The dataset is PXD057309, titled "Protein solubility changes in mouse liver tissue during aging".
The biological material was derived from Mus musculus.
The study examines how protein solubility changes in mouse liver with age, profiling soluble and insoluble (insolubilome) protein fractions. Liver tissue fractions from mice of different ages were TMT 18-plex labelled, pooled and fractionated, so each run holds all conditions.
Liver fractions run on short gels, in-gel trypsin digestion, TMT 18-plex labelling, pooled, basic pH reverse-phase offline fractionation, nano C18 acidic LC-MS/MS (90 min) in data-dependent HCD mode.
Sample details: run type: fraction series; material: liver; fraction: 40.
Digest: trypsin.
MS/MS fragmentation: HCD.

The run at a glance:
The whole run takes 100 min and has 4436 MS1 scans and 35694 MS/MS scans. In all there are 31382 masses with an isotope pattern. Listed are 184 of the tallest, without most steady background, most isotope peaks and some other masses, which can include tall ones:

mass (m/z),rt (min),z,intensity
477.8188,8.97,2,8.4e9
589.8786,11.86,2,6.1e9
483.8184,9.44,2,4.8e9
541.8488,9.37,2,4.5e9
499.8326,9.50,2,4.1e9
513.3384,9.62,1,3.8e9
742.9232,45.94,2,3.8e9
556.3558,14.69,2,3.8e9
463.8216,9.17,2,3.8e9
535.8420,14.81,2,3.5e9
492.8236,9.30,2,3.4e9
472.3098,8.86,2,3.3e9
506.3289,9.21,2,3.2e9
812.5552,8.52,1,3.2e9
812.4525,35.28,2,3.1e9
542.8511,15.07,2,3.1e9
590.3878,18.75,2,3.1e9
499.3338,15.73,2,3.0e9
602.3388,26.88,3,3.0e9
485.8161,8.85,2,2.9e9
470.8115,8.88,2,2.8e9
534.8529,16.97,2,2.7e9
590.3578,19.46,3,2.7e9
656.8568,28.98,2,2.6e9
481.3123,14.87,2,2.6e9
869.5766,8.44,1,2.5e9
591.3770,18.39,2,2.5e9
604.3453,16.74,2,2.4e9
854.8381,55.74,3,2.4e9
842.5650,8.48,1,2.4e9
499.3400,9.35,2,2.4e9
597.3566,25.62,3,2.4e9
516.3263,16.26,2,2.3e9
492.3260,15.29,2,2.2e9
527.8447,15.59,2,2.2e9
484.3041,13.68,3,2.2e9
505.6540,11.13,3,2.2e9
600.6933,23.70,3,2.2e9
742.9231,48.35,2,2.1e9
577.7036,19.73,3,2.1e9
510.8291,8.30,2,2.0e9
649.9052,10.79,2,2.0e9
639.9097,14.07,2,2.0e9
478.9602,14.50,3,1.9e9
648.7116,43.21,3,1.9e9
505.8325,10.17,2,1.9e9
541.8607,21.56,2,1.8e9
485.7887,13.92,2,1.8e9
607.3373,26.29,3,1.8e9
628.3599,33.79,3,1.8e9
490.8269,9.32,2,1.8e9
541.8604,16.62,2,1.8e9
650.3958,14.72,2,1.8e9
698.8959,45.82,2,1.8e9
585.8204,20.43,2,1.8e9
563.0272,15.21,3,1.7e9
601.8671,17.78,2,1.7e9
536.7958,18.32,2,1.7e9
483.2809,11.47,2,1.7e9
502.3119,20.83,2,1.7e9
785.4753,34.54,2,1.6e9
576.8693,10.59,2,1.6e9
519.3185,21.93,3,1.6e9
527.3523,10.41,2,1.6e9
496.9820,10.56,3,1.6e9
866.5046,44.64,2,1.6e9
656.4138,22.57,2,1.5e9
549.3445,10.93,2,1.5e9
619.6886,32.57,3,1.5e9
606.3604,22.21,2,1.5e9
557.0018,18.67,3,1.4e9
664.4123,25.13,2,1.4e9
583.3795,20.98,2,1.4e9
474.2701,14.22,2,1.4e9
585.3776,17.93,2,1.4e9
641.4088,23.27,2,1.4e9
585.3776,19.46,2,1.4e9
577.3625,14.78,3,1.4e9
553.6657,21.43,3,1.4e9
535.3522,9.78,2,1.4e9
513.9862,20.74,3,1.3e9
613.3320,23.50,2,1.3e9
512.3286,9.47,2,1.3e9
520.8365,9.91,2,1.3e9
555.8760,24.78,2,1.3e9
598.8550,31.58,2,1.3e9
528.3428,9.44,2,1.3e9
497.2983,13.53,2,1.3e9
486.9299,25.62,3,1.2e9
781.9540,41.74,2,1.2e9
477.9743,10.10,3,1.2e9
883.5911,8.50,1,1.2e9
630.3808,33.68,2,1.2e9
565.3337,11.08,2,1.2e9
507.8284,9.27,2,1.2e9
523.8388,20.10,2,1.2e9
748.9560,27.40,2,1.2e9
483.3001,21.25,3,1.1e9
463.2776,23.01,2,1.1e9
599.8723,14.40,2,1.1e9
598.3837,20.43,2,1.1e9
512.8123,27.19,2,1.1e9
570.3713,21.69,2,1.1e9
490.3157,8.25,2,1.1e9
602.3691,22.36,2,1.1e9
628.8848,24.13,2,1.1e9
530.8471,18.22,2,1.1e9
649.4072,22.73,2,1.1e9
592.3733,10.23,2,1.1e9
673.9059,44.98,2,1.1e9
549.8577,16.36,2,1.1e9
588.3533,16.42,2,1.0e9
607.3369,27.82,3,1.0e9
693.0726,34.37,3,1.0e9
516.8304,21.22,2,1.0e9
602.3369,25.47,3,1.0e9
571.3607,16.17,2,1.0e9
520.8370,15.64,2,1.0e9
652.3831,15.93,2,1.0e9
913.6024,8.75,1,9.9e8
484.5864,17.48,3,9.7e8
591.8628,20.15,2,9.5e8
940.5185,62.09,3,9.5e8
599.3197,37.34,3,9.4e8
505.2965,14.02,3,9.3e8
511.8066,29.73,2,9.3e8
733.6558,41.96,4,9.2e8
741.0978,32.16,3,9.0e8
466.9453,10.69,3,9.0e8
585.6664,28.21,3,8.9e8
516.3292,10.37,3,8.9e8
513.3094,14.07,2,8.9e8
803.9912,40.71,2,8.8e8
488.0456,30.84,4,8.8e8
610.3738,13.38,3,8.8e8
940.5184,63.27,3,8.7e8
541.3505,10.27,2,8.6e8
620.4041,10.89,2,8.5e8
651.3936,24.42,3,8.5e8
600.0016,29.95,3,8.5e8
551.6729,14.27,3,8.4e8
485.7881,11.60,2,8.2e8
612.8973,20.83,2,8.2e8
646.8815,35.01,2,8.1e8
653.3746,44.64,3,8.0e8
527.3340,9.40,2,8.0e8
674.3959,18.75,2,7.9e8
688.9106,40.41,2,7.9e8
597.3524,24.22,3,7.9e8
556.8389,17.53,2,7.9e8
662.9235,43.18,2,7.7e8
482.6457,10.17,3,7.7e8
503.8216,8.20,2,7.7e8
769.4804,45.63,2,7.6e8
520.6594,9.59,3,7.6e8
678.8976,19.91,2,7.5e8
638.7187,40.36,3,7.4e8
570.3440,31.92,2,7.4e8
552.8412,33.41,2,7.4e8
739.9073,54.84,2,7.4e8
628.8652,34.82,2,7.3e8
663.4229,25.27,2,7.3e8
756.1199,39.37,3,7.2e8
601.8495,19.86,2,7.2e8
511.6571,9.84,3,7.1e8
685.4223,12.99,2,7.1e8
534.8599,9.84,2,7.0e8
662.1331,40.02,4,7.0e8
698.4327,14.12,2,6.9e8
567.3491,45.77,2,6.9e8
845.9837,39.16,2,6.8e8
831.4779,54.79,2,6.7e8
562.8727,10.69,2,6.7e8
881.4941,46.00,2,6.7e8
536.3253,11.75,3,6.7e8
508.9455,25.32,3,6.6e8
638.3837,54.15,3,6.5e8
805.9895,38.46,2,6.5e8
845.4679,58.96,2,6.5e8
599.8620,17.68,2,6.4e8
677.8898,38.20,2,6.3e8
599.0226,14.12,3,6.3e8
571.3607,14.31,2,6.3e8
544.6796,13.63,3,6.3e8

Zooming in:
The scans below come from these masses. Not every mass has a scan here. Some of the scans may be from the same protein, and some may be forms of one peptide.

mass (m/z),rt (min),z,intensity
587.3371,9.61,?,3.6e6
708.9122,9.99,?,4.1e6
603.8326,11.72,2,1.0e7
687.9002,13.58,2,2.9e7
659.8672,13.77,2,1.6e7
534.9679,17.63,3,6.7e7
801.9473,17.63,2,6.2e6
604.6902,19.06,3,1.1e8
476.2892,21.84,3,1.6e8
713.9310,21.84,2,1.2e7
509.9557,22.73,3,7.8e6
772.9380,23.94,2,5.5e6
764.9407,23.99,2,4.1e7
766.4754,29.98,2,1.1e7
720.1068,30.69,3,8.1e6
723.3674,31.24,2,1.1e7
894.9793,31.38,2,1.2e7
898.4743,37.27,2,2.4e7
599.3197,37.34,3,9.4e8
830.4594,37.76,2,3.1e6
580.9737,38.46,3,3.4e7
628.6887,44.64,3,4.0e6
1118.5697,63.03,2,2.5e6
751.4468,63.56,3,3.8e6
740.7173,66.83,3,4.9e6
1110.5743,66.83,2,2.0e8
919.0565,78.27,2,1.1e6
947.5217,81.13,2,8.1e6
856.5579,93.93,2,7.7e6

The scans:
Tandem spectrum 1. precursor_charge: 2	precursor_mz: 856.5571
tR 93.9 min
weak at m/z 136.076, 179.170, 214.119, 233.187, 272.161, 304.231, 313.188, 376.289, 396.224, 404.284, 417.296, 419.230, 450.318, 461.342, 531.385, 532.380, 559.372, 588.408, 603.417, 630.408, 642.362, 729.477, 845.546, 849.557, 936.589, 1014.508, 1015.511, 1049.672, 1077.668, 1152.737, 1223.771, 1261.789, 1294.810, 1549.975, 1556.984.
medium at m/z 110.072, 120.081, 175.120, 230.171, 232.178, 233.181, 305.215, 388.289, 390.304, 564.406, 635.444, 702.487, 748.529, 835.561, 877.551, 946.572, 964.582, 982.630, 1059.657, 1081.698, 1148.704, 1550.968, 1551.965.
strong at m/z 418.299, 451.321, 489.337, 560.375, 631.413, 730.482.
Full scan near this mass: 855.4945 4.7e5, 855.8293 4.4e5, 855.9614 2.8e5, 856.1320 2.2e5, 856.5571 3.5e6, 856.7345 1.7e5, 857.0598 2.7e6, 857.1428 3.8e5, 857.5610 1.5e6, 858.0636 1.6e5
Fragment annotation: 451.321 is y1+; 564.406 is y2+; 635.444 is y3+; 748.529 is y4+; 835.561 is y5+; 982.630 is y6+; 1081.698 is y7+; 1152.737 is y8+; 1223.771 is y9+; 1294.810 is y10+; 418.299 is b1+; 489.337 is b2+; 560.375 is b3+; 631.413 is b4+; 730.482 is b5+; 877.551 is b6+; 964.582 is b7+; 1077.668 is b8+; 1148.704 is b9+; 1261.789 is b10+; 946.572 is b7-H2O+; 1059.657 is b8-H2O+; 390.304 is a1+; 461.342 is a2+; 532.380 is a3+; 603.417 is a4+; 702.487 is a5+; 849.557 is a6+; 936.589 is a7+; 1049.672 is a8+; 214.119 is AAA internal; 272.161 is SLA internal; 313.188 is AAAV internal; 419.230 is FSLA internal; 120.081 is imm. F; 305.215 is cleaved tag
Rank 1: (tmtpro)-LAAAVFSLAIK(tmtpro)
Confidence: 0.99
Not ruled out: n/a

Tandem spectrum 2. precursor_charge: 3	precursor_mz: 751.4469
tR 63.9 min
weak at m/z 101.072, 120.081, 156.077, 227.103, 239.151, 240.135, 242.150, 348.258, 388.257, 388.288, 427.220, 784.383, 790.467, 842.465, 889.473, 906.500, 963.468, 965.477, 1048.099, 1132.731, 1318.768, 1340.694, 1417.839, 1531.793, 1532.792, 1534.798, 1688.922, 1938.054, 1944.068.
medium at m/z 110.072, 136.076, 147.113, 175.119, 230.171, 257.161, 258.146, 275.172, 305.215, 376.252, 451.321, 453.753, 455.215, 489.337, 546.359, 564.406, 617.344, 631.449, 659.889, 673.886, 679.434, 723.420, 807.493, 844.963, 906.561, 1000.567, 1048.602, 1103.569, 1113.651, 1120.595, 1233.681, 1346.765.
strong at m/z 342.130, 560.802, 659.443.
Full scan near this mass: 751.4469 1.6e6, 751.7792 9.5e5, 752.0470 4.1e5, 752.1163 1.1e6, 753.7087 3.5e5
Fragment annotation: 451.321 is y1+; 564.406 is y2+; 679.434 is y3+; 807.493 is y4+; 906.561 is y5+; 1132.731 is y7+; 906.500 is b6+; 453.753 is b6++; 1120.595 is b8+; 560.802 is b8++; 1233.681 is b9+; 617.344 is b9++; 1346.765 is b10+; 673.886 is b10++; 723.420 is b11++; 1688.922 is b13+; 844.963 is b13++; 790.467 is y4-NH3+; 889.473 is b6-NH3+; 1103.569 is b8-NH3+; 1318.768 is a10+; 101.072 is imm. Q; 305.215 is cleaved tag
Rank 1: (tmtpro)-GTTRADVDLIVQDLK(tmtpro)
Confidence: 0.99
Not ruled out: n/a

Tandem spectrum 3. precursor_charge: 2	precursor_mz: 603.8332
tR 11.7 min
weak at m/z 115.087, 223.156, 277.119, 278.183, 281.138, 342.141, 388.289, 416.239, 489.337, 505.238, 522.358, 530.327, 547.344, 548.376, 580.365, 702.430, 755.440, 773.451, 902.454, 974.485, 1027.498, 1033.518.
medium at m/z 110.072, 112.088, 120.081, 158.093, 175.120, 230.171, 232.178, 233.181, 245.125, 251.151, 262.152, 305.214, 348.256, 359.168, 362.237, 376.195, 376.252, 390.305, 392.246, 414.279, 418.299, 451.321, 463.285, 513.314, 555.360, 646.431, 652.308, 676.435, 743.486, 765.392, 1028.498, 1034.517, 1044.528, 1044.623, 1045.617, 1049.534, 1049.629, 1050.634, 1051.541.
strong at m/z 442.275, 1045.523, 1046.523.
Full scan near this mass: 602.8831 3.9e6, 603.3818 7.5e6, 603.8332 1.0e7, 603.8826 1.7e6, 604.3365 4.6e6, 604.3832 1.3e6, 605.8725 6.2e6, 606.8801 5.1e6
Fragment annotation: 175.120 is y1+; 262.152 is y2+; 376.195 is y3+; 505.238 is y4+; 652.308 is y5+; 765.392 is y6+; 442.275 is b1+; 555.360 is b2+; 702.430 is b3+; 416.239 is b4++; 158.093 is y1-NH3+; 245.125 is y2-NH3+; 359.168 is y3-NH3+; 414.279 is a1+; 110.072 is imm. H; 112.088 is imm. R-NH3; 120.081 is imm. F; 305.214 is cleaved tag
Rank 1: (tmtpro)-HLFENSR
Confidence: 0.99
Not ruled out: n/a

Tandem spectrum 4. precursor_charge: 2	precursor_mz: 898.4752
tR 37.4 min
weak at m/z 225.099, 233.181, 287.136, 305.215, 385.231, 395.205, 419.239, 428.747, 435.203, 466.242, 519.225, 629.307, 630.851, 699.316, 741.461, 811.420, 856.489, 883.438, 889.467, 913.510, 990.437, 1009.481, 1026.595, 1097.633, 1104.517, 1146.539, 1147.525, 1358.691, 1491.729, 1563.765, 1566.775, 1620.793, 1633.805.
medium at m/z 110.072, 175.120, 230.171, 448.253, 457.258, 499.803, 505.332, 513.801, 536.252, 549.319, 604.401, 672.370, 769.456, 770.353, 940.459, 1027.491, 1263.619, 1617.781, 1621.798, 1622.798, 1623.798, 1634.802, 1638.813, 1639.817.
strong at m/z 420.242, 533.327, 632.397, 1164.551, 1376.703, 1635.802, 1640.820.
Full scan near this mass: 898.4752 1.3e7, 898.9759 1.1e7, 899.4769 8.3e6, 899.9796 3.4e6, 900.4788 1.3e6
Fragment annotation: 175.120 is y1+; 435.203 is y3+; 536.252 is y4+; 699.316 is y5+; 770.353 is y6+; 883.438 is y7+; 940.459 is y8+; 1027.491 is y9+; 1164.551 is y10+; 1263.619 is y11+; 1376.703 is y12+; 420.242 is b1+; 533.327 is b2+; 632.397 is b3+; 769.456 is b4+; 856.489 is b5+; 913.510 is b6+; 457.258 is b6++; 1026.595 is b7+; 513.801 is b7++; 1097.633 is b8+; 549.319 is b8++; 630.851 is b9++; 811.420 is b12++; 287.136 is y2-NH3+; 519.225 is y4-NH3+; 1009.481 is y9-H2O+; 1146.539 is y10-H2O+; 1147.525 is y10-NH3+; 1358.691 is y12-H2O+; 448.253 is b6-H2O++; 672.370 is b10-H2O++; 505.332 is a2+; 604.401 is a3+; 741.461 is a4+; 889.467 is p-H2O++; 225.099 is HS internal; 395.205 is HSGL internal; 110.072 is imm. H; 305.215 is cleaved tag
Rank 1: (tmtpro)-DIVHSGLAYTMER
Confidence: 0.99
Not ruled out: n/a

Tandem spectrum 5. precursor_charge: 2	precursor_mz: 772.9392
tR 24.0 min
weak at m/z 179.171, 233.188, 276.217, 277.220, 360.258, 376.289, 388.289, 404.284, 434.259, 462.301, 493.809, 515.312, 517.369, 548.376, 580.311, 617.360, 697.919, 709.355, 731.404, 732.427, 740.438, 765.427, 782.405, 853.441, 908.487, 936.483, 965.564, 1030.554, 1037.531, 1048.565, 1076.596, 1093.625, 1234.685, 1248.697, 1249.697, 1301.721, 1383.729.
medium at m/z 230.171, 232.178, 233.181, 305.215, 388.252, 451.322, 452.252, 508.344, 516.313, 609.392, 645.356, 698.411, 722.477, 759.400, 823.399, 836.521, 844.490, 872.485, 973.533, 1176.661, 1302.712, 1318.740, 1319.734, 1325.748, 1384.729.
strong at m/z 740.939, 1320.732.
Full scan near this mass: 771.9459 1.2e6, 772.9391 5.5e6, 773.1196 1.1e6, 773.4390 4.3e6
Fragment annotation: 451.322 is y1+; 508.344 is y2+; 609.392 is y3+; 722.477 is y4+; 836.521 is y5+; 965.564 is y6+; 1093.625 is y7+; 452.252 is b1+; 580.311 is b2+; 709.355 is b3+; 823.399 is b4+; 936.483 is b5+; 1037.531 is b6+; 1076.596 is y7-NH3+; 516.313 is b2-CH4SO+; 645.356 is b3-CH4SO+; 759.400 is b4-CH4SO+; 872.485 is b5-CH4SO+; 973.533 is b6-CH4SO+; 1030.554 is b7-CH4SO+; 908.487 is a5+; 740.939 is p-CH4SO++; 305.215 is cleaved tag
Rank 1: (tmtpro)-M(ox)QENITGK(tmtpro)
Confidence: 0.99
Not ruled out: n/a

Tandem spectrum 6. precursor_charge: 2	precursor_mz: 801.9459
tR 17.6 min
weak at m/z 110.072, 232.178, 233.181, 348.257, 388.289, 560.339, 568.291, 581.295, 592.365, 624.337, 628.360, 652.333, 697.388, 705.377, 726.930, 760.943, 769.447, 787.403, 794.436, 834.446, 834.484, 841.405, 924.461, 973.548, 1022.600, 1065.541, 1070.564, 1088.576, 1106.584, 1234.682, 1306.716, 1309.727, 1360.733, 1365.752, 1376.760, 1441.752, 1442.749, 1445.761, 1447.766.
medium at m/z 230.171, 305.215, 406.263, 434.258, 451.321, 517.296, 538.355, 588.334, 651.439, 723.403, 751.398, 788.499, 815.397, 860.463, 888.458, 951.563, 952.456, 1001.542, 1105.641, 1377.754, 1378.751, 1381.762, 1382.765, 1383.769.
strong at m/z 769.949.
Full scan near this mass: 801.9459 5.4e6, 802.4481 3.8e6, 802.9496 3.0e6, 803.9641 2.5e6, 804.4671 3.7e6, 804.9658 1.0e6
Fragment annotation: 451.321 is y1+; 538.355 is y2+; 651.439 is y3+; 788.499 is y4+; 951.563 is y5+; 1022.600 is y6+; 434.258 is b1+; 581.295 is b2+; 652.333 is b3+; 815.397 is b4+; 952.456 is b5+; 1065.541 is b6+; 1105.641 is y7-CH4SO+; 517.296 is b2-CH4SO+; 588.334 is b3-CH4SO+; 751.398 is b4-CH4SO+; 888.458 is b5-CH4SO+; 1001.542 is b6-CH4SO+; 1088.576 is b7-CH4SO+; 406.263 is a1+; 624.337 is a3+; 787.403 is a4+; 924.461 is a5+; 769.949 is p-CH4SO++; 110.072 is imm. H; 305.215 is cleaved tag
Rank 1: (tmtpro)-EM(ox)AYHLSK(tmtpro)
Confidence: 0.99
Not ruled out: n/a

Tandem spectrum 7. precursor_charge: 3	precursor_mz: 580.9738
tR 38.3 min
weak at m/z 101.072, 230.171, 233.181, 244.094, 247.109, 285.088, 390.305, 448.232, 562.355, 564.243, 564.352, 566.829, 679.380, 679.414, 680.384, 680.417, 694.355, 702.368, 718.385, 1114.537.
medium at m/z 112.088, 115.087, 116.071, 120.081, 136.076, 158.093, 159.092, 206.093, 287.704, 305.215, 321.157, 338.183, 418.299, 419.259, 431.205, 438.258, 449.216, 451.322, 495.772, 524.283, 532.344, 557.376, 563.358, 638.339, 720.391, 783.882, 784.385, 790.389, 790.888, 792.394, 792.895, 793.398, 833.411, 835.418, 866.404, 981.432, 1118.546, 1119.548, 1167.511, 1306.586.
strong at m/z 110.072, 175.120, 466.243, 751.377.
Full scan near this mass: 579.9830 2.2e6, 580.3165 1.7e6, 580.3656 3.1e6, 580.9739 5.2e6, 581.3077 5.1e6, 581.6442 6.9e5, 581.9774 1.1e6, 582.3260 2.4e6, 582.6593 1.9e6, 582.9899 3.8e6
Fragment annotation: 175.120 is y1+; 338.183 is y2+; 466.243 is y3+; 694.355 is y5+; 751.377 is y6+; 866.404 is y7+; 981.432 is y8+; 1167.511 is y9+; 418.299 is b1+; 287.704 is b2++; 438.258 is b4++; 495.772 is b5++; 524.283 is b6++; 638.339 is b8++; 702.368 is b9++; 158.093 is y1-NH3+; 321.157 is y2-NH3+; 448.232 is y3-H2O+; 449.216 is y3-NH3+; 564.243 is y4-NH3+; 1306.586 is y10-NH3+; 557.376 is b2-NH3+; 390.305 is a1+; 244.094 is DQ internal; 101.072 is imm. Q; 112.088 is imm. R-NH3; 136.076 is imm. Y; 159.092 is imm. W; 305.215 is cleaved tag
Rank 1: (tmtpro)-IRWDDGLDQYR
Confidence: 0.99
Not ruled out: n/a

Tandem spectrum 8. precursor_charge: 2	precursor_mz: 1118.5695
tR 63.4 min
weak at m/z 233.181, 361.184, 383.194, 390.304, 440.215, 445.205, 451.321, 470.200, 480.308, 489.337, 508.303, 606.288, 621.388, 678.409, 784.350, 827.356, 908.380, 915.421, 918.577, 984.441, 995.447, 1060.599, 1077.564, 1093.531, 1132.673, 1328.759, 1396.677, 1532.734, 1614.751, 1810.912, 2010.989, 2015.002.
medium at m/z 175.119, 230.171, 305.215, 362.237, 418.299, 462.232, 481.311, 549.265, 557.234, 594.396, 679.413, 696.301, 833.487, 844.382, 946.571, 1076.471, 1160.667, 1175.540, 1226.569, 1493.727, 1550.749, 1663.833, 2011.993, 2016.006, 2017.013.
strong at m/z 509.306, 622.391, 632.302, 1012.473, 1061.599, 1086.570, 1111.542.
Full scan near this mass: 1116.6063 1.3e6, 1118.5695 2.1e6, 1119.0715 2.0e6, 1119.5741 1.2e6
Fragment annotation: 175.119 is y1+; 361.184 is y3+; 462.232 is y4+; 549.265 is y5+; 696.301 is y6+; 908.380 is y8+; 1076.471 is y10+; 1175.540 is y11+; 1614.751 is y16+; 362.237 is b1+; 509.306 is b2+; 622.391 is b3+; 679.413 is b4+; 833.487 is b6+; 946.571 is b7+; 1061.599 is b8+; 1160.667 is b9+; 1328.759 is b11+; 445.205 is y4-NH3+; 632.302 is y6-CH4SO+; 844.382 is y8-CH4SO+; 915.421 is y9-CH4SO+; 1012.473 is y10-CH4SO+; 1111.542 is y11-CH4SO+; 1226.569 is y12-CH4SO+; 1396.677 is y14-CH4SO+; 1493.727 is y15-CH4SO+; 1550.749 is y16-CH4SO+; 1663.833 is y17-CH4SO+; 1810.912 is y18-CH4SO+; 481.311 is a2+; 594.396 is a3+; 918.577 is a7+; 1132.673 is a9+; 1086.570 is p-CH4SO++; 383.194 is PGID internal; 305.215 is cleaved tag
Rank 1: (tmtpro)-GFIGPGIDVPAPDM(ox)STGER
Confidence: 0.99
Not ruled out: n/a

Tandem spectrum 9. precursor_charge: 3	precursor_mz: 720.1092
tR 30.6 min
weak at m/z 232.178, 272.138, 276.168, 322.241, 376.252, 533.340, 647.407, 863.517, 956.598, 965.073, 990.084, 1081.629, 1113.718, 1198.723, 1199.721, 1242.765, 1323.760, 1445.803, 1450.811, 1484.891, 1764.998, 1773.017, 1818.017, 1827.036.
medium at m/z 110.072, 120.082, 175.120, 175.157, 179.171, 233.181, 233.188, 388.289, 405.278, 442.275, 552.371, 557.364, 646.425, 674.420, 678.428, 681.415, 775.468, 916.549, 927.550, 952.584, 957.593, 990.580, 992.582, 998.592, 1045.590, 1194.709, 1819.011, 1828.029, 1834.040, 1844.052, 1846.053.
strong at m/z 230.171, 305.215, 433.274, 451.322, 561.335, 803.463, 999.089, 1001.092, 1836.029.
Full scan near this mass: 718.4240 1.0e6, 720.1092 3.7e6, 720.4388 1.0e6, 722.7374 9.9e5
Fragment annotation: 451.322 is y1+; 552.371 is y2+; 681.415 is y3+; 1113.718 is y4+; 557.364 is y4++; 1242.765 is y5+; 678.428 is y6++; 1484.891 is y7+; 863.517 is y9++; 433.274 is b1+; 561.335 is b2+; 674.420 is b3+; 803.463 is b4+; 916.549 is b5+; 1045.590 is b6+; 405.278 is a1+; 533.340 is a2+; 646.425 is a3+; 775.468 is a4+; 305.215 is cleaved tag
Rank 1: (tmtpro)-QQLELEK(tmtpro)ETK(tmtpro)
Confidence: 0.90
Not ruled out: n/a

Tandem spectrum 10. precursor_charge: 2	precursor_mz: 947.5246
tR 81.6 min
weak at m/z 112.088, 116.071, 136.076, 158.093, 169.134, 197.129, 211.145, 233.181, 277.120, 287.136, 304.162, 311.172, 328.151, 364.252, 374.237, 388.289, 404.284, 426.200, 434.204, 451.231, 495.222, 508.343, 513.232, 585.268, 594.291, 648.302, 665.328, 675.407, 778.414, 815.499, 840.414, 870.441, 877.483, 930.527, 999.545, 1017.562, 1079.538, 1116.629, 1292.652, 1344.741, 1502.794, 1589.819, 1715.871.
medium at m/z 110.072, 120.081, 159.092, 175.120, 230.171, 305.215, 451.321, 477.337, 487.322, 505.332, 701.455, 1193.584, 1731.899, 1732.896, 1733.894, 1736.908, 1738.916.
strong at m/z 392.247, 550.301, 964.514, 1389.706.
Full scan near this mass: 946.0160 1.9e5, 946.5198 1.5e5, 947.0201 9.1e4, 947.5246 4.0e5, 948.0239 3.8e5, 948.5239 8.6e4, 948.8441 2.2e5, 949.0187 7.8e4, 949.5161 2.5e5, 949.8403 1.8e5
Fragment annotation: 175.120 is y1+; 304.162 is y2+; 451.231 is y3+; 550.301 is y4+; 665.328 is y5+; 778.414 is y6+; 877.483 is y7+; 964.514 is y8+; 1079.538 is y9+; 1193.584 is y10+; 1292.652 is y11+; 1389.706 is y12+; 1502.794 is y13+; 392.247 is b1+; 505.332 is b2+; 701.455 is b4+; 815.499 is b5+; 930.527 is b6+; 1017.562 is b7+; 1116.629 is b8+; 1344.741 is b10+; 158.093 is y1-NH3+; 287.136 is y2-NH3+; 434.204 is y3-NH3+; 648.302 is y5-NH3+; 487.322 is b2-H2O+; 999.545 is b7-H2O+; 364.252 is a1+; 477.337 is a2+; 169.134 is PV-CO internal; 197.129 is PV internal; 211.145 is LP internal; 277.120 is FE internal; 311.172 is PVN internal; 426.200 is PVND internal; 513.232 is PVNDS internal; 112.088 is imm. R-NH3; 120.081 is imm. F; 305.215 is cleaved tag
Rank 1: (tmtpro)-SLPVNDSVLDVFER
Confidence: 0.99
Not ruled out: n/a

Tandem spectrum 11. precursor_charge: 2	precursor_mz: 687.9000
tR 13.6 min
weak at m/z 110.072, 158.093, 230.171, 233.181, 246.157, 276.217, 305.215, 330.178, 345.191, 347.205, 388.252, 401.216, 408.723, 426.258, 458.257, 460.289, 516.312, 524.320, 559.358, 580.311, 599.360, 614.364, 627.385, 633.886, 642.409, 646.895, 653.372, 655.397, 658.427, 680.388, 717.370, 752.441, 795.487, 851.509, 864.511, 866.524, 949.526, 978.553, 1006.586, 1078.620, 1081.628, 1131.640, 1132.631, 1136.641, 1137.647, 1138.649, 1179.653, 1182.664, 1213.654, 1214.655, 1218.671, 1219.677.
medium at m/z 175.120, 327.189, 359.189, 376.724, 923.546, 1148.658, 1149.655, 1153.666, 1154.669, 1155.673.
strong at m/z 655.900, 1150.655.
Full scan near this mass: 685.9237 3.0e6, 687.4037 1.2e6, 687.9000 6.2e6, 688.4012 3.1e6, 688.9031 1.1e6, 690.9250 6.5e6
Fragment annotation: 175.120 is y1+; 246.157 is y2+; 347.205 is y3+; 460.289 is y4+; 559.358 is y5+; 658.427 is y6+; 795.487 is y7+; 866.524 is y8+; 923.546 is y9+; 580.311 is b3+; 717.370 is b4+; 408.723 is b5++; 458.257 is b6++; 158.093 is y1-NH3+; 330.178 is y3-NH3+; 516.312 is b3-CH4SO+; 653.372 is b4-CH4SO+; 752.441 is b5-CH4SO+; 851.509 is b6-CH4SO+; 1182.664 is b9-H2O+; 655.900 is p-CH4SO++; 110.072 is imm. H; 305.215 is cleaved tag
Rank 1: (tmtpro)-M(ox)GAHVVLTAR
Confidence: 0.99
Not ruled out: n/a

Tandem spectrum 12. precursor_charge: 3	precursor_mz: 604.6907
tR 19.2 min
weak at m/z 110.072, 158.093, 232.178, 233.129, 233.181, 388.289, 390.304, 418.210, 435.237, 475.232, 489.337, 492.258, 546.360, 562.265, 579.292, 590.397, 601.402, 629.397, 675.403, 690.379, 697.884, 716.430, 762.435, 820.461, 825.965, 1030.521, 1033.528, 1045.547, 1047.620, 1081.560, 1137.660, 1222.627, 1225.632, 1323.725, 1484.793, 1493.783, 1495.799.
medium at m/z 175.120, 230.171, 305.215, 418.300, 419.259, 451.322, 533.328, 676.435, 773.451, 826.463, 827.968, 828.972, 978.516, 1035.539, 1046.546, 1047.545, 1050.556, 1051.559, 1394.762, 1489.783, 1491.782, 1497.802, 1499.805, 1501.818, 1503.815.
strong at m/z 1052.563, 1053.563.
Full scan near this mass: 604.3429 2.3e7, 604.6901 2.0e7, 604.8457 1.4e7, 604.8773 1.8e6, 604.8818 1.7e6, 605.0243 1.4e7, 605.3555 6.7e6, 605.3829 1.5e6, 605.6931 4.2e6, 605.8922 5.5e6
Fragment annotation: 451.322 is y1+; 1137.660 is y7+; 1323.725 is y9+; 1394.762 is y10+; 697.884 is y10++; 418.300 is b1+; 489.337 is b2+; 546.360 is b3+; 675.403 is b4+; 762.435 is b5+; 978.516 is b7+; 590.397 is y2-NH3+; 390.304 is a1+; 305.215 is cleaved tag
Rank 1: (tmtpro)-LAGESESNLRK(tmtpro)
Confidence: 0.90
Not ruled out: n/a
Another precursor seems to contribute: (tmtpro)-GGPLSGPYR (2+, m/z 604.34): 175.120 is y1+; 419.259 is b2+; 435.237 is y3+; 492.258 is y4+; 579.292 is y5+; 629.397 is b4+; 716.430 is b5+; 773.451 is b6+

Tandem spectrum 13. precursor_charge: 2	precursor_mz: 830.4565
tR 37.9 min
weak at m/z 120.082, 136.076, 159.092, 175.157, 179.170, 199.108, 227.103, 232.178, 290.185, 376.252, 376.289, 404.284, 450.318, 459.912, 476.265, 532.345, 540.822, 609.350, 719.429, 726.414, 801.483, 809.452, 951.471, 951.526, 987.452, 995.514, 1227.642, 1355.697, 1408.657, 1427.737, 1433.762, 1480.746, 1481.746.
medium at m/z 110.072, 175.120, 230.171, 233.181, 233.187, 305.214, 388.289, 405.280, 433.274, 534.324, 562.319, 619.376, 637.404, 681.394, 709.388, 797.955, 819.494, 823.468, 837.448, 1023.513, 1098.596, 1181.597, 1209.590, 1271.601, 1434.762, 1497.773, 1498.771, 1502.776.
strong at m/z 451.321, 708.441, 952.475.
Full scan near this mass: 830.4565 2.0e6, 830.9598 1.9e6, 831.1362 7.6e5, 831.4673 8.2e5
Fragment annotation: 451.321 is y1+; 637.404 is y2+; 708.441 is y3+; 823.468 is y4+; 951.526 is y5+; 476.265 is y5++; 1098.596 is y6+; 1227.642 is y7+; 433.274 is b1+; 562.319 is b2+; 709.388 is b3+; 837.448 is b4+; 952.475 is b5+; 1023.513 is b6+; 1209.590 is b7+; 405.280 is a1+; 534.324 is a2+; 681.394 is a3+; 809.452 is a4+; 995.514 is a6+; 1181.597 is a7+; 120.082 is imm. F; 159.092 is imm. W; 305.214 is cleaved tag
Rank 1: (tmtpro)-QEFQDAWK(tmtpro)
Confidence: 0.99
Not ruled out: n/a

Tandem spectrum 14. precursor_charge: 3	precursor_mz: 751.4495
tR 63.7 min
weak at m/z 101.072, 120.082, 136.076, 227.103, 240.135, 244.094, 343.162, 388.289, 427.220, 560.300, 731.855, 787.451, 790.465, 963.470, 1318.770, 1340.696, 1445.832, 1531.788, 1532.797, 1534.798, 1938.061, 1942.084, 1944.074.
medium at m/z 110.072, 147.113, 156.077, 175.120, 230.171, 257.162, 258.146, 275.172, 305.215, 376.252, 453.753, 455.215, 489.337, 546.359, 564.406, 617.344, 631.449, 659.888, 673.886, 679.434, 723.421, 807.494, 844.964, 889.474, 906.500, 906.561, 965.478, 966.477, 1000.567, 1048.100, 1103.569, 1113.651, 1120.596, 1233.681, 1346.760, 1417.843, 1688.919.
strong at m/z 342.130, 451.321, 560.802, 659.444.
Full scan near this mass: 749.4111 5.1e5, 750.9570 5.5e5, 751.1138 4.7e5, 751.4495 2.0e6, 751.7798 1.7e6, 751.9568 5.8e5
Same precursor as scan 2 and at about the same time. Shared peaks include scan 2's b11++, b13+, b13++, y1+, y2+, y3+, y4+ and y5+.
Fragment annotation: 451.321 is y1+; 564.406 is y2+; 679.434 is y3+; 807.494 is y4+; 906.561 is y5+; 906.500 is b6+; 453.753 is b6++; 1120.596 is b8+; 560.802 is b8++; 1233.681 is b9+; 617.344 is b9++; 1346.760 is b10+; 673.886 is b10++; 1445.832 is b11+; 723.421 is b11++; 787.451 is b12++; 1688.919 is b13+; 844.964 is b13++; 790.465 is y4-NH3+; 889.474 is b6-NH3+; 1103.569 is b8-NH3+; 1318.770 is a10+; 1417.843 is a11+; 244.094 is QD internal; 343.162 is VQD internal; 101.072 is imm. Q; 305.215 is cleaved tag
Rank 1: (tmtpro)-GTTRADVDLIVQDLK(tmtpro)
Confidence: 0.99
Not ruled out: n/a

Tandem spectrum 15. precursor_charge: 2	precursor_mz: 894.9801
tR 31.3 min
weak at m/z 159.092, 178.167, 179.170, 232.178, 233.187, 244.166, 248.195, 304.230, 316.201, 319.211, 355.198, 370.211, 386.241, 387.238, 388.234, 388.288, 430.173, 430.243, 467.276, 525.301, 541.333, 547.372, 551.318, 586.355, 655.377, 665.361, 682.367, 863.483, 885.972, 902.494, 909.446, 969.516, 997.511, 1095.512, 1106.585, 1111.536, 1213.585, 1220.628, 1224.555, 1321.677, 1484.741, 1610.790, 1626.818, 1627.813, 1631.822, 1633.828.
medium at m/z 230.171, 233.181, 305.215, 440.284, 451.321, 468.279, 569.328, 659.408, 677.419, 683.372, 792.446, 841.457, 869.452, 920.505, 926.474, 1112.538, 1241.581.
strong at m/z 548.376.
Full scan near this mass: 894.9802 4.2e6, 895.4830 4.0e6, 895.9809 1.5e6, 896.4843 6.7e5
Fragment annotation: 451.321 is y1+; 548.376 is y2+; 677.419 is y3+; 792.446 is y4+; 863.483 is y5+; 920.505 is y6+; 1106.585 is y7+; 1220.628 is y8+; 1321.677 is y9+; 468.279 is b1+; 569.328 is b2+; 683.372 is b3+; 869.452 is b4+; 926.474 is b5+; 997.511 is b6+; 1112.538 is b7+; 1241.581 is b8+; 659.408 is y3-H2O+; 902.494 is y6-H2O+; 551.318 is b2-H2O+; 665.361 is b3-H2O+; 909.446 is b5-NH3+; 1095.512 is b7-NH3+; 1224.555 is b8-NH3+; 440.284 is a1+; 541.333 is a2+; 655.377 is a3+; 841.457 is a4+; 969.516 is a6+; 1213.585 is a8+; 885.972 is p-H2O++; 430.173 is WGAD internal; 159.092 is imm. W; 305.215 is cleaved tag
Rank 1: (tmtpro)-YTNWGADEPK(tmtpro)
Confidence: 0.99
Not ruled out: n/a

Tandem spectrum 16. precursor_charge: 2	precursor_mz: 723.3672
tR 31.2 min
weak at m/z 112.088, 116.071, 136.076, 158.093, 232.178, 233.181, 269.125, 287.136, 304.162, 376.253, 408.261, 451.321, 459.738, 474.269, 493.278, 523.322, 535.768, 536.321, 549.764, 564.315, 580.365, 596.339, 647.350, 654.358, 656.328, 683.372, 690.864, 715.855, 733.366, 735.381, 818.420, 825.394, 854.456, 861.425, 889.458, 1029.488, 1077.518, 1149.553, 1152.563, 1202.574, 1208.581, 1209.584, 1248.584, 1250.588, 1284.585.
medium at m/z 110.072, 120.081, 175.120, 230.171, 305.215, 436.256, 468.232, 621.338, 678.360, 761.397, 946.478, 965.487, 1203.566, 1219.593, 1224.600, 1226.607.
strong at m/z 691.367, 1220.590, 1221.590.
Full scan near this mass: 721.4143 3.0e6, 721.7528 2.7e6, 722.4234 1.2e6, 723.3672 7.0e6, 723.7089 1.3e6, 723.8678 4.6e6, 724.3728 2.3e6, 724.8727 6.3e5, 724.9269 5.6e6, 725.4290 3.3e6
Fragment annotation: 175.120 is y1+; 304.162 is y2+; 474.269 is y4+; 678.360 is y6+; 436.256 is b1+; 493.278 is b2+; 564.315 is b3+; 621.338 is b4+; 825.394 is b6+; 1029.488 is b8+; 158.093 is y1-NH3+; 287.136 is y2-NH3+; 761.397 is y7-CH4SO+; 818.420 is y8-CH4SO+; 889.458 is y9-CH4SO+; 946.478 is y10-CH4SO+; 965.487 is b8-CH4SO+; 408.261 is a1+; 536.321 is a3+; 691.367 is p-CH4SO++; 112.088 is imm. R-NH3; 120.081 is imm. F; 305.215 is cleaved tag
Rank 1: (tmtpro)-MGAGM(ox)GFGLER
Confidence: 0.99
Not ruled out: n/a

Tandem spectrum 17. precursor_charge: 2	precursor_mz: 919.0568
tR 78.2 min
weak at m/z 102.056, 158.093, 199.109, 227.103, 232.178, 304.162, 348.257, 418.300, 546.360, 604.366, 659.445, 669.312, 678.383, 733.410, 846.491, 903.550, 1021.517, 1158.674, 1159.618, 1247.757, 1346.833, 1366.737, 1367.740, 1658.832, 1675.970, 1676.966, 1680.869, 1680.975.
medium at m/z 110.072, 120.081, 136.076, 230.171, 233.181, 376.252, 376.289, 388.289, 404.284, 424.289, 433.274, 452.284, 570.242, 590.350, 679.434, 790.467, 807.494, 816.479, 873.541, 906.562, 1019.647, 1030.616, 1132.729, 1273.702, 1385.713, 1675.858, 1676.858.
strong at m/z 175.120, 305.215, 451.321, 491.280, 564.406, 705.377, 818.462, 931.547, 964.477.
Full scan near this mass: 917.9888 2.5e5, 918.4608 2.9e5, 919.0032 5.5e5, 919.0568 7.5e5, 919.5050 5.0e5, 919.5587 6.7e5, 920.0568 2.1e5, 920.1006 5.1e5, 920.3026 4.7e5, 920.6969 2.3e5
Against scan 2, this peptide measures about 415.22 Da lighter. Recurring here: that scan's y1+, y2+, y3+, y4+, y5+ and y7+. Shifted by that mass: scan 2's b6+ to 491.280 (b2+ here), b8+ to 705.377 (b4+ here), b9+ to 818.462 (b5+ here), b10+ to 931.547 (b6+ here), b13+ to 1273.702 (b9+ here).
Fragment annotation: 451.321 is y1+; 564.406 is y2+; 679.434 is y3+; 807.494 is y4+; 906.562 is y5+; 1019.647 is y6+; 1132.729 is y7+; 1247.757 is y8+; 1346.833 is y9+; 376.252 is b1+; 491.280 is b2+; 590.350 is b3+; 705.377 is b4+; 818.462 is b5+; 931.547 is b6+; 1030.616 is b7+; 1158.674 is b8+; 1273.702 is b9+; 790.467 is y4-NH3+; 348.257 is a1+; 903.550 is a6+; 305.215 is cleaved tag
Rank 1: (tmtpro)-ADVDLIVQDLK(tmtpro)
Confidence: 0.99
Not ruled out: n/a
Another precursor seems to contribute: (tmtpro)-FPEVEDVVMVNVR (2+, m/z 919.01): 175.120 is y1+; 678.383 is b3+; 816.479 is y7+; 1021.517 is b6+; 1159.618 is y10+; 1385.713 is y12+

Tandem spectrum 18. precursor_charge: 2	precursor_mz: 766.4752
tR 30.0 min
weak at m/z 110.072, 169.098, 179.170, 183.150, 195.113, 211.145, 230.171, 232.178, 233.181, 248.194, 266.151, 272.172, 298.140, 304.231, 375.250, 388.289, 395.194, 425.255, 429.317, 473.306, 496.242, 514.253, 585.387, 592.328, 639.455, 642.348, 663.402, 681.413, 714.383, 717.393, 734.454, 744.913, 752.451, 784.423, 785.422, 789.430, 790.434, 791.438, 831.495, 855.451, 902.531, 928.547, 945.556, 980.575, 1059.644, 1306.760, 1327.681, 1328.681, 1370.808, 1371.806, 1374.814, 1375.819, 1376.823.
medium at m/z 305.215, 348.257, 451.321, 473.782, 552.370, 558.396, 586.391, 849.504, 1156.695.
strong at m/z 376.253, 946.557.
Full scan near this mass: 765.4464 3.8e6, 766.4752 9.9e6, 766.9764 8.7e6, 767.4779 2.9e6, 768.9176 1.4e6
Fragment annotation: 451.321 is y1+; 552.370 is y2+; 681.413 is y3+; 752.451 is y4+; 849.504 is y5+; 425.255 is y5++; 946.557 is y6+; 473.782 is y6++; 1059.644 is y7+; 1156.695 is y8+; 376.253 is b1+; 473.306 is b2+; 586.391 is b3+; 980.575 is b7+; 663.402 is y3-H2O+; 831.495 is y5-H2O+; 928.547 is y6-H2O+; 348.257 is a1+; 558.396 is a3+; 169.098 is PA internal; 183.150 is PL-CO internal; 195.113 is PP internal; 211.145 is PL internal; 266.151 is PPA internal; 298.140 is PAE internal; 395.194 is PPAE internal; 496.242 is PPAET internal; 305.215 is cleaved tag
Rank 1: (tmtpro)-APLPPAETK(tmtpro)
Confidence: 0.99
Not ruled out: n/a

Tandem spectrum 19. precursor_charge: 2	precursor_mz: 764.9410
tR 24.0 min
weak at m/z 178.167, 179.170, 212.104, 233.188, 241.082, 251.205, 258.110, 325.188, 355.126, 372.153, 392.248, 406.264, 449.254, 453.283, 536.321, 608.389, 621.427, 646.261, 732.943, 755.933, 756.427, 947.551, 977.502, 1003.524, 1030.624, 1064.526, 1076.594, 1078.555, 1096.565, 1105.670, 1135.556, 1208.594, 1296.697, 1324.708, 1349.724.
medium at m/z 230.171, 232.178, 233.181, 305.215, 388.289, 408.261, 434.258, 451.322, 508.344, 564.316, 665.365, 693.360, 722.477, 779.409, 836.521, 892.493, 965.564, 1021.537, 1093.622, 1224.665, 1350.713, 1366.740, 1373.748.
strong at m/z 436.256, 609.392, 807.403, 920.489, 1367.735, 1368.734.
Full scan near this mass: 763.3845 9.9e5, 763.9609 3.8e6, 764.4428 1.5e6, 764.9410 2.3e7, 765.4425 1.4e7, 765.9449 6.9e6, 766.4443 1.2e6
Compared with scan 5, the neutral mass is about 16.00 Da lighter. Recurring here: scan 5's y1+, y2+, y3+, y4+, y5+, y6+ and y7+. Moved by the same mass: that scan's b1+ to 436.256, b2+ to 564.316, b3+ to 693.360, b4+ to 807.403, b5+ to 920.489.
Fragment annotation: 451.322 is y1+; 508.344 is y2+; 609.392 is y3+; 722.477 is y4+; 836.521 is y5+; 965.564 is y6+; 1093.622 is y7+; 436.256 is b1+; 564.316 is b2+; 693.360 is b3+; 807.403 is b4+; 920.489 is b5+; 1021.537 is b6+; 1078.555 is b7+; 947.551 is y6-H2O+; 1076.594 is y7-NH3+; 1003.524 is b6-H2O+; 408.261 is a1+; 536.321 is a2+; 665.365 is a3+; 779.409 is a4+; 892.493 is a5+; 755.933 is p-H2O++; 756.427 is p-NH3++; 258.110 is QE internal; 372.153 is QEN internal; 305.215 is cleaved tag
Rank 1: (tmtpro)-MQENITGK(tmtpro)
Confidence: 0.99
Not ruled out: n/a

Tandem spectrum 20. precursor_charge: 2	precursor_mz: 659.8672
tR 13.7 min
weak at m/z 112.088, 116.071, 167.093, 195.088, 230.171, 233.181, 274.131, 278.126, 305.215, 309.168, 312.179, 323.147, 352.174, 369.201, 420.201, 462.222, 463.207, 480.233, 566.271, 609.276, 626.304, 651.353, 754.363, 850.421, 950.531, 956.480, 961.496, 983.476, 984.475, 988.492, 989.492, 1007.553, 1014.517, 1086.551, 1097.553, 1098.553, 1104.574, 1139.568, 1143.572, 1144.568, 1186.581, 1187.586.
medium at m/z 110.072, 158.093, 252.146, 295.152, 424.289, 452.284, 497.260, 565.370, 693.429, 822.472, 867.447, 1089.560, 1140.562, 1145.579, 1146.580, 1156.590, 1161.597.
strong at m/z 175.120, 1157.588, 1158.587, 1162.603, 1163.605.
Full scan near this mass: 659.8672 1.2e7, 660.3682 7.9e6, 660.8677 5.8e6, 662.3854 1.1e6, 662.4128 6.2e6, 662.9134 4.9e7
Fragment annotation: 175.120 is y1+; 312.179 is y2+; 369.201 is y3+; 497.260 is y4+; 626.304 is y5+; 754.363 is y6+; 867.447 is y7+; 452.284 is b1+; 565.370 is b2+; 693.429 is b3+; 822.472 is b4+; 950.531 is b5+; 1007.553 is b6+; 158.093 is y1-NH3+; 295.152 is y2-NH3+; 352.174 is y3-NH3+; 480.233 is y4-NH3+; 609.276 is y5-NH3+; 850.421 is y7-NH3+; 424.289 is a1+; 651.353 is p-NH3++; 323.147 is QGH internal; 110.072 is imm. H; 112.088 is imm. R-NH3; 305.215 is cleaved tag
Rank 1: (tmtpro)-FLQEQGHR
Confidence: 0.99
Not ruled out: n/a

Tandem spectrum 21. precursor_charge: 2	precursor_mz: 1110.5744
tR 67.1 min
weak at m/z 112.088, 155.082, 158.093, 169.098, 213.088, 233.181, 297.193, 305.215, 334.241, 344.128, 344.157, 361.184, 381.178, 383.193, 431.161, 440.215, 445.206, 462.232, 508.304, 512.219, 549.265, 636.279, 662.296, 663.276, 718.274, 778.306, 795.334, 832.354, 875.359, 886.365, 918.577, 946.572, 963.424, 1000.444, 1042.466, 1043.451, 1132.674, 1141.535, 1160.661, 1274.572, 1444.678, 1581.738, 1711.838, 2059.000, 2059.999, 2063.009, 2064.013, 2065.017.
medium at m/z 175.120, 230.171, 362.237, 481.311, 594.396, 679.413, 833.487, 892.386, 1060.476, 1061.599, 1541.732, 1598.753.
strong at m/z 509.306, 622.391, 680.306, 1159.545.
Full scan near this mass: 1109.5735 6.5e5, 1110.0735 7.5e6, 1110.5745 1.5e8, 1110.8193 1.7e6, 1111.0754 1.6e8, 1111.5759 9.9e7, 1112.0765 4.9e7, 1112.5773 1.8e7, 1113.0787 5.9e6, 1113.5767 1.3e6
Against scan 8, this peptide measures about 15.99 Da lighter. The peaks in common include that scan's b6+, b7+, b8+, b9+, y1+, y3+, y4+ and y5+. Moved by the same mass: that scan's y6+ to 680.306, y8+ to 892.386, y10+ to 1060.476, y11+ to 1159.545, y16+ to 1598.753.
Fragment annotation: 175.120 is y1+; 361.184 is y3+; 462.232 is y4+; 549.265 is y5+; 680.306 is y6+; 795.334 is y7+; 892.386 is y8+; 963.424 is y9+; 1060.476 is y10+; 1159.545 is y11+; 1274.572 is y12+; 1444.678 is y14+; 1541.732 is y15+; 1598.753 is y16+; 1711.838 is y17+; 362.237 is b1+; 509.306 is b2+; 622.391 is b3+; 679.413 is b4+; 833.487 is b6+; 946.572 is b7+; 1061.599 is b8+; 1160.661 is b9+; 158.093 is y1-NH3+; 344.157 is y3-NH3+; 445.206 is y4-NH3+; 662.296 is y6-H2O+; 663.276 is y6-NH3+; 778.306 is y7-NH3+; 875.359 is y8-NH3+; 1042.466 is y10-H2O+; 1043.451 is y10-NH3+; 1141.535 is y11-H2O+; 1581.738 is y16-NH3+; 334.241 is a1+; 481.311 is a2+; 594.396 is a3+; 918.577 is a7+; 1132.674 is a9+; 155.082 is GP internal; 169.098 is PA internal; 213.088 is PD internal; 344.128 is PDM internal; 381.178 is PAPD internal; 383.193 is PGID internal; 431.161 is PDMS internal; 512.219 is PAPDM internal; 112.088 is imm. R-NH3; 305.215 is cleaved tag
Rank 1: (tmtpro)-GFIGPGIDVPAPDMSTGER
Confidence: 0.99
Not ruled out: n/a

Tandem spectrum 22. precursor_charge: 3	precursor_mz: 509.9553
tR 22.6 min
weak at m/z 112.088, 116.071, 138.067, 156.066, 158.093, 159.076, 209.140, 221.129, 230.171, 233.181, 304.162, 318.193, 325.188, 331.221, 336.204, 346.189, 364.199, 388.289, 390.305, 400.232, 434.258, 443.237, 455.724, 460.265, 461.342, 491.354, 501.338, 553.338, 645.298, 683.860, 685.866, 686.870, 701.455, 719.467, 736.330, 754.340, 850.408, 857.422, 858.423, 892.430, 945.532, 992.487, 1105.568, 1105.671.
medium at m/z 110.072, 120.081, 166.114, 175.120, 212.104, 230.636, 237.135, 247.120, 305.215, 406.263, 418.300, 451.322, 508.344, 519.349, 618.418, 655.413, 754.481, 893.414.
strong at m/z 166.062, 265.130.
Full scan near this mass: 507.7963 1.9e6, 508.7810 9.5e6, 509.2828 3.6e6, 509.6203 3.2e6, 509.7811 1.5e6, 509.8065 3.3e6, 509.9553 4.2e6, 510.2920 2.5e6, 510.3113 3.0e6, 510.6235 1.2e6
Fragment annotation: 175.120 is y1+; 331.221 is y2+; 166.114 is y2++; 460.265 is y3+; 230.636 is y3++; 455.724 is y7++; 406.263 is b1+; 519.349 is b2+; 618.418 is b3+; 719.467 is b4+; 158.093 is y1-NH3+; 443.237 is y3-NH3+; 645.298 is y5-NH3+; 892.430 is y7-H2O+; 893.414 is y7-NH3+; 992.487 is y8-NH3+; 1105.568 is y9-NH3+; 501.338 is b2-H2O+; 701.455 is b4-H2O+; 491.354 is a2+; 112.088 is imm. R-NH3; 120.081 is imm. F; 305.215 is cleaved tag
Rank 1: (tmtpro)-TLVTFSDERR
Confidence: 0.99
Not ruled out: n/a

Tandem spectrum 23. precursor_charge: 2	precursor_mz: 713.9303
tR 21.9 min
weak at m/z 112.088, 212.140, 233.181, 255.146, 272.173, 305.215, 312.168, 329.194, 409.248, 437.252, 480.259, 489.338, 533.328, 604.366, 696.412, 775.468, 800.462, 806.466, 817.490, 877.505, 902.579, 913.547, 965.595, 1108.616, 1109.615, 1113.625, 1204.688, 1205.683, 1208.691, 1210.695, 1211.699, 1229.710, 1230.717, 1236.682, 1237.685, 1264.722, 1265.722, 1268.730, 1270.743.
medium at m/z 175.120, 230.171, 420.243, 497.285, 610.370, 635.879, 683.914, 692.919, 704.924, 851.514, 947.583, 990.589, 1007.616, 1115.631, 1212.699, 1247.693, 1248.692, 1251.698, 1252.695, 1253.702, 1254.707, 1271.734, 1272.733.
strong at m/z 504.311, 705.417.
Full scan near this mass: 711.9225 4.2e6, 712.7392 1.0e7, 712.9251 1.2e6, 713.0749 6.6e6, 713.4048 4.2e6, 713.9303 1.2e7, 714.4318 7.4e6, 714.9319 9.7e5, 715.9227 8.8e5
Fragment annotation: 175.120 is y1+; 272.173 is y2+; 329.194 is y3+; 497.285 is y5+; 610.370 is y6+; 1007.616 is y10+; 504.311 is y10++; 420.243 is b1+; 533.328 is b2+; 604.366 is b3+; 817.490 is b5+; 409.248 is b5++; 255.146 is y2-NH3+; 312.168 is y3-NH3+; 480.259 is y5-NH3+; 806.466 is y8-NH3+; 877.505 is y9-NH3+; 990.589 is y10-NH3+; 800.462 is b5-NH3+; 913.547 is b6-NH3+; 704.924 is p-H2O++; 705.417 is p-NH3++; 112.088 is imm. R-NH3; 305.215 is cleaved tag
Rank 1: (tmtpro)-DLAGRLPAGPR
Confidence: 0.99
Not ruled out: n/a

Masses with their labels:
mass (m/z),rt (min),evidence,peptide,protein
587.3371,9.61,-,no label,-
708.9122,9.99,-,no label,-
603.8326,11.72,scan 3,(tmtpro)-HLFENSR,Atad1
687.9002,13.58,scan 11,(tmtpro)-M(ox)GAHVVLTAR,Hsd11b1
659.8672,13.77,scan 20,(tmtpro)-FLQEQGHR,C8g
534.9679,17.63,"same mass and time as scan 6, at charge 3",(tmtpro)-EM(ox)AYHLSK(tmtpro),Hsd11b1
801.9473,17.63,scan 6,(tmtpro)-EM(ox)AYHLSK(tmtpro),Hsd11b1
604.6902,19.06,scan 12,(tmtpro)-LAGESESNLRK(tmtpro),Vcp
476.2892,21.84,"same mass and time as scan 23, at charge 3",(tmtpro)-DLAGRLPAGPR,Phb2
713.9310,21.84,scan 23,(tmtpro)-DLAGRLPAGPR,Phb2
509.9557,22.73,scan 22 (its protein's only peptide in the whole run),(tmtpro)-TLVTFSDERR,Insr (rests on one peptide)
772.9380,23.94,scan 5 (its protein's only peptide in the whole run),(tmtpro)-M(ox)QENITGK(tmtpro),Rsl1d1 (rests on one peptide)
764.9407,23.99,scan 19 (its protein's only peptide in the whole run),(tmtpro)-MQENITGK(tmtpro),Rsl1d1 (rests on one peptide)
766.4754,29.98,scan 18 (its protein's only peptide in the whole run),(tmtpro)-APLPPAETK(tmtpro),Cobll1 (rests on one peptide)
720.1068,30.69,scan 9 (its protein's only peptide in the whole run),(tmtpro)-QQLELEK(tmtpro)ETK(tmtpro),Orm2 (rests on one peptide)
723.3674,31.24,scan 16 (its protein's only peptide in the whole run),(tmtpro)-MGAGM(ox)GFGLER,Hnrnpm (rests on one peptide)
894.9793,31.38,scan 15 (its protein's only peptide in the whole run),(tmtpro)-YTNWGADEPK(tmtpro),Mrc1 (rests on one peptide)
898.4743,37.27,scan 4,(tmtpro)-DIVHSGLAYTMER,Glud1
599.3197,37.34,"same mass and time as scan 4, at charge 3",(tmtpro)-DIVHSGLAYTMER,Glud1
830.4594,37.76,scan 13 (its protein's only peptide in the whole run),(tmtpro)-QEFQDAWK(tmtpro),Cybb (rests on one peptide)
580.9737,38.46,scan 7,(tmtpro)-IRWDDGLDQYR,Papss2
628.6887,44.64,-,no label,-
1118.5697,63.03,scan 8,(tmtpro)-GFIGPGIDVPAPDM(ox)STGER,Glud1
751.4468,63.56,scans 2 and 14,(tmtpro)-GTTRADVDLIVQDLK(tmtpro),Scly
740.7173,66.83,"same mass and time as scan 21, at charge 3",(tmtpro)-GFIGPGIDVPAPDMSTGER,Glud1
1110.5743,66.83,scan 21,(tmtpro)-GFIGPGIDVPAPDMSTGER,Glud1
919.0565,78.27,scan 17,(tmtpro)-ADVDLIVQDLK(tmtpro),Scly
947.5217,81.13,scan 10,(tmtpro)-SLPVNDSVLDVFER,C8g
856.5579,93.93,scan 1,(tmtpro)-LAAAVFSLAIK(tmtpro),Atad1

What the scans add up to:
- Scans 1 and 3: 2 peptides of Outer mitochondrial transmembrane helix translocase (Atad1, Q9D5T0). These scans cover residues 115-121 and 173-183 of its 361 residues.
- Scans 2, 14 and 17: 2 peptides of Selenocysteine lyase (Scly, Q9JLI6). These scans cover residues 408-422 of its 432 residues.
- Scans 4, 8 and 21: 2 peptides of Glutamate dehydrogenase 1, mitochondrial (Glud1, P26443). These scans cover residues 213-231 and 504-516 of its 558 residues.
- Scans 6 and 11: 2 peptides of 11-beta-hydroxysteroid dehydrogenase 1 (Hsd11b1, P50172). These scans cover residues 49-66 of its 292 residues.
- Scans 10 and 20: 2 peptides of Complement component C8 gamma chain (C8g, Q8VCG4). These scans cover residues 62-69 and 154-167 of its 202 residues.